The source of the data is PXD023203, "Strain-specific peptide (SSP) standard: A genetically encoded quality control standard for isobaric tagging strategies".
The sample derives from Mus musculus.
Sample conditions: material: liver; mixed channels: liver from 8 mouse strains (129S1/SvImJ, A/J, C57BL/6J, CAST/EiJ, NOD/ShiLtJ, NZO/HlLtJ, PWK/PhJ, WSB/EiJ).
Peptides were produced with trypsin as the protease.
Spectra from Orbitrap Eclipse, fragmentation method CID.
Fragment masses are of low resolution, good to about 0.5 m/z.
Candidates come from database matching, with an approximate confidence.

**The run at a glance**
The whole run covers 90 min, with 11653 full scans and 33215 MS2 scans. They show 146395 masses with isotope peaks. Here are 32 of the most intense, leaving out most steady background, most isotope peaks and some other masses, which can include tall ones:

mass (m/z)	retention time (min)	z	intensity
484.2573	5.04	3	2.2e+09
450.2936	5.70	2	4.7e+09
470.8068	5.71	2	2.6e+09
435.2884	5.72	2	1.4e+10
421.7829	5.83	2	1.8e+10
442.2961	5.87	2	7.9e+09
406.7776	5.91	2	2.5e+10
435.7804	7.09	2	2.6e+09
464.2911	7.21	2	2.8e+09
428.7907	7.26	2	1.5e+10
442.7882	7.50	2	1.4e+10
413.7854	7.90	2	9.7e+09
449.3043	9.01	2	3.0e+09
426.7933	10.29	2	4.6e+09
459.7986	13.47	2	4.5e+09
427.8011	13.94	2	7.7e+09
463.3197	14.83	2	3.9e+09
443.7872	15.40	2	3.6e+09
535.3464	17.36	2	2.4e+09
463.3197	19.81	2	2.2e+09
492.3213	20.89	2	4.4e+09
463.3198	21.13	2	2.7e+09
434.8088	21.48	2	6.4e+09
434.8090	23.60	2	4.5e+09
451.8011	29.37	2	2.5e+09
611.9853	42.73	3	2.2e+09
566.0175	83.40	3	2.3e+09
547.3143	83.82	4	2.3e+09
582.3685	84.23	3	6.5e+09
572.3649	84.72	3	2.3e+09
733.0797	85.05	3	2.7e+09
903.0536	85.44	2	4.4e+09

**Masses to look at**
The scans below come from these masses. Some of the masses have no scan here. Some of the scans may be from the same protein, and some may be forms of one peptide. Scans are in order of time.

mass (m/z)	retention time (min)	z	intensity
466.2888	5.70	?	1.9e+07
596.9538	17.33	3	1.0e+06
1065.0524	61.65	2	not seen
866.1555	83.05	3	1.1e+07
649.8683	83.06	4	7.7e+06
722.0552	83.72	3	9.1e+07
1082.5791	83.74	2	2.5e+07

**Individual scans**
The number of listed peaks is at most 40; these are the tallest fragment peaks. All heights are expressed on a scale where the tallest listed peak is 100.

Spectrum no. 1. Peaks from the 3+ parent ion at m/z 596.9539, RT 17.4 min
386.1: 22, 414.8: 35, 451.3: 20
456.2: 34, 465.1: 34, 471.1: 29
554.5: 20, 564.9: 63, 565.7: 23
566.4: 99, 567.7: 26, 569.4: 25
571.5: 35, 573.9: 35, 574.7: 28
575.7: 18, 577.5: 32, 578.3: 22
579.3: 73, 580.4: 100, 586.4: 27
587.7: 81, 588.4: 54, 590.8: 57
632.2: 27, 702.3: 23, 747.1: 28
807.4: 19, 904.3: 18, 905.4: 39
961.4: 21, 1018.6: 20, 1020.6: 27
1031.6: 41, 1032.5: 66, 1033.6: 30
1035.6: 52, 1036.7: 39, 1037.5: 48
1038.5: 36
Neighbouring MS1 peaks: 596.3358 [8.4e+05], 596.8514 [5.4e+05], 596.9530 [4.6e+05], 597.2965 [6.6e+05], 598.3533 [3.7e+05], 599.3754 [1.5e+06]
What each peak is: y3 at 386.1, b4++ at 414.8, b5++ at 465.1, b7++ at 579.3, y5 at 632.2, b9++ at 702.3, y6 at 747.1, y8 at 961.4
Potential peptides:
1. (+304.21)-EHQETLDMDNPR (99%)

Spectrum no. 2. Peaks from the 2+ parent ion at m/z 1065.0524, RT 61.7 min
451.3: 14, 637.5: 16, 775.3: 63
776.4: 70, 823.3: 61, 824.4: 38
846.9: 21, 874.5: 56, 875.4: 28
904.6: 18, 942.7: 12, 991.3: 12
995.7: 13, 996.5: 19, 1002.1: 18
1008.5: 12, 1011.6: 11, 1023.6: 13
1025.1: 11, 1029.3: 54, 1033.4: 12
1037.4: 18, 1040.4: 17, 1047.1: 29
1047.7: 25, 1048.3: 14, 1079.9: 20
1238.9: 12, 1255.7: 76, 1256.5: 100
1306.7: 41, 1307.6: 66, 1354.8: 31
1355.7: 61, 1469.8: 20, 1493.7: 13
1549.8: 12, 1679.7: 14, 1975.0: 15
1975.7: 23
What each peak is: y1 at 451.3, y3 at 637.5, b4 at 775.3, y5 at 823.3, y5 isotope at 824.4, y13-H2O++ at 846.9, b5 at 874.5, b5 isotope at 875.4, y7 at 995.7, y9 at 1255.7, b9 at 1306.7, y10 at 1354.8, y11 at 1469.8, b12 at 1549.8
Potential peptides:
1. (+304.21)-NQLDVPYGDGEGEK(+304.21) (99%)

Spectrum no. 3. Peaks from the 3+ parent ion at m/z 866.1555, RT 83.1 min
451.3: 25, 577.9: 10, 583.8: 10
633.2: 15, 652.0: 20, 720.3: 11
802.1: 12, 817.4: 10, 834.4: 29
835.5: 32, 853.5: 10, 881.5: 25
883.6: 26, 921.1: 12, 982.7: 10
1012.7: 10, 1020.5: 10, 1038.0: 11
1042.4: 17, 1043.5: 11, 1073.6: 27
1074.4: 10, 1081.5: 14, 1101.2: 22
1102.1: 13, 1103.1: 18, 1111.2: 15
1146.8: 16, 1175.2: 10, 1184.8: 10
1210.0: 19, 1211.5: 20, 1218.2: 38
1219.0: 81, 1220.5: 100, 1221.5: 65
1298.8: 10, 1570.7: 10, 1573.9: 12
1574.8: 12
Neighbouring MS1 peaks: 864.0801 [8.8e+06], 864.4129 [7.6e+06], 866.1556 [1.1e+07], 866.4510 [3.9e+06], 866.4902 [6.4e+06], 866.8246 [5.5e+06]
What each peak is: y1 at 451.3, y5++ at 577.9, b4 at 633.2, b5 at 720.3, b6-H2O at 817.4, b6 at 835.5, y10++ at 881.5, y2 at 883.6, y12++ at 982.7, b8 at 1020.5, y13-H2O++ at 1038.0, b15++ or y14-H2O++ at 1073.6, y15++ at 1111.2
Potential peptides:
1. (+304.21)-AGAESDGQFQFTGIK(+304.21)K(+304.21) (99%)

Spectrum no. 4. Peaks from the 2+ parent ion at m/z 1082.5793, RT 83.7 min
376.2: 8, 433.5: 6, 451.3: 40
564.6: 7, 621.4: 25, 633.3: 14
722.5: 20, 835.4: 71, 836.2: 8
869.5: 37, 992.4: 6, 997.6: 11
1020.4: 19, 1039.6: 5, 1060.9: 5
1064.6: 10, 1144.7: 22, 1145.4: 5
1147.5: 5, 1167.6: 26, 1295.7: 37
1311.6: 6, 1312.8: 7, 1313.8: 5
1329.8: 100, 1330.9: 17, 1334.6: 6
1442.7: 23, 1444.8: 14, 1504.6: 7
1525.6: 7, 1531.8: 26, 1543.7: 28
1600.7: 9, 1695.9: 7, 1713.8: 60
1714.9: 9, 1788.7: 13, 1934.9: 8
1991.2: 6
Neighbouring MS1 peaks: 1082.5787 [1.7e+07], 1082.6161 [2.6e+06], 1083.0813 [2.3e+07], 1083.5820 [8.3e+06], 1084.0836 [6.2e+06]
Against scan 3, this peptide measures about 432.30 Da lighter. The peaks in common include that scan's b4, b6, b8 and y1.
What each peak is: b1 at 376.2, y1 at 451.3, y3 at 621.4, b4 at 633.3, y4 at 722.5, b6 at 835.4, b6 isotope at 836.2, y5 at 869.5, y6 at 997.6, b8 at 1020.4, y7 at 1144.7, b9 at 1167.6, b10 at 1295.7, y9-H2O at 1311.6, y9-NH3 at 1312.8, y9-NH3 isotope at 1313.8, y9 at 1329.8, y9 isotope at 1330.9, b11 at 1442.7, y10 at 1444.8, b12-H2O at 1525.6, y11 at 1531.8, b12 at 1543.7, b13 at 1600.7, b14-H2O at 1695.9, b14 at 1713.8, y14 at 1788.7
Potential peptides:
1. (+304.21)-AGAESDGQFQFTGIK(+304.21) (99%)

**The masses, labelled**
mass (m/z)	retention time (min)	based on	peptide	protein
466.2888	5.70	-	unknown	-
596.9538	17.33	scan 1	(+304.21)-EHQETLDMDNPR	Cyp2c55
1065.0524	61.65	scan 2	(+304.21)-NQLDVPYGDGEGEK(+304.21)	Afmid
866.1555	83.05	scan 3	(+304.21)-AGAESDGQFQFTGIK(+304.21)K(+304.21)	Atp5mk
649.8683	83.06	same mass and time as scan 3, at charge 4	(+304.21)-AGAESDGQFQFTGIK(+304.21)K(+304.21)	Atp5mk
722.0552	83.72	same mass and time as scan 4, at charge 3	(+304.21)-AGAESDGQFQFTGIK(+304.21)	Atp5mk
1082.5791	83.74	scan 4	(+304.21)-AGAESDGQFQFTGIK(+304.21)	Atp5mk

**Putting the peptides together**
- Scans 3 and 4: 2 peptides of ATP synthase F(0) complex subunit k, mitochondrial (Atp5mk, Q78IK2). These scans cover residues 2-17 of its 58 residues.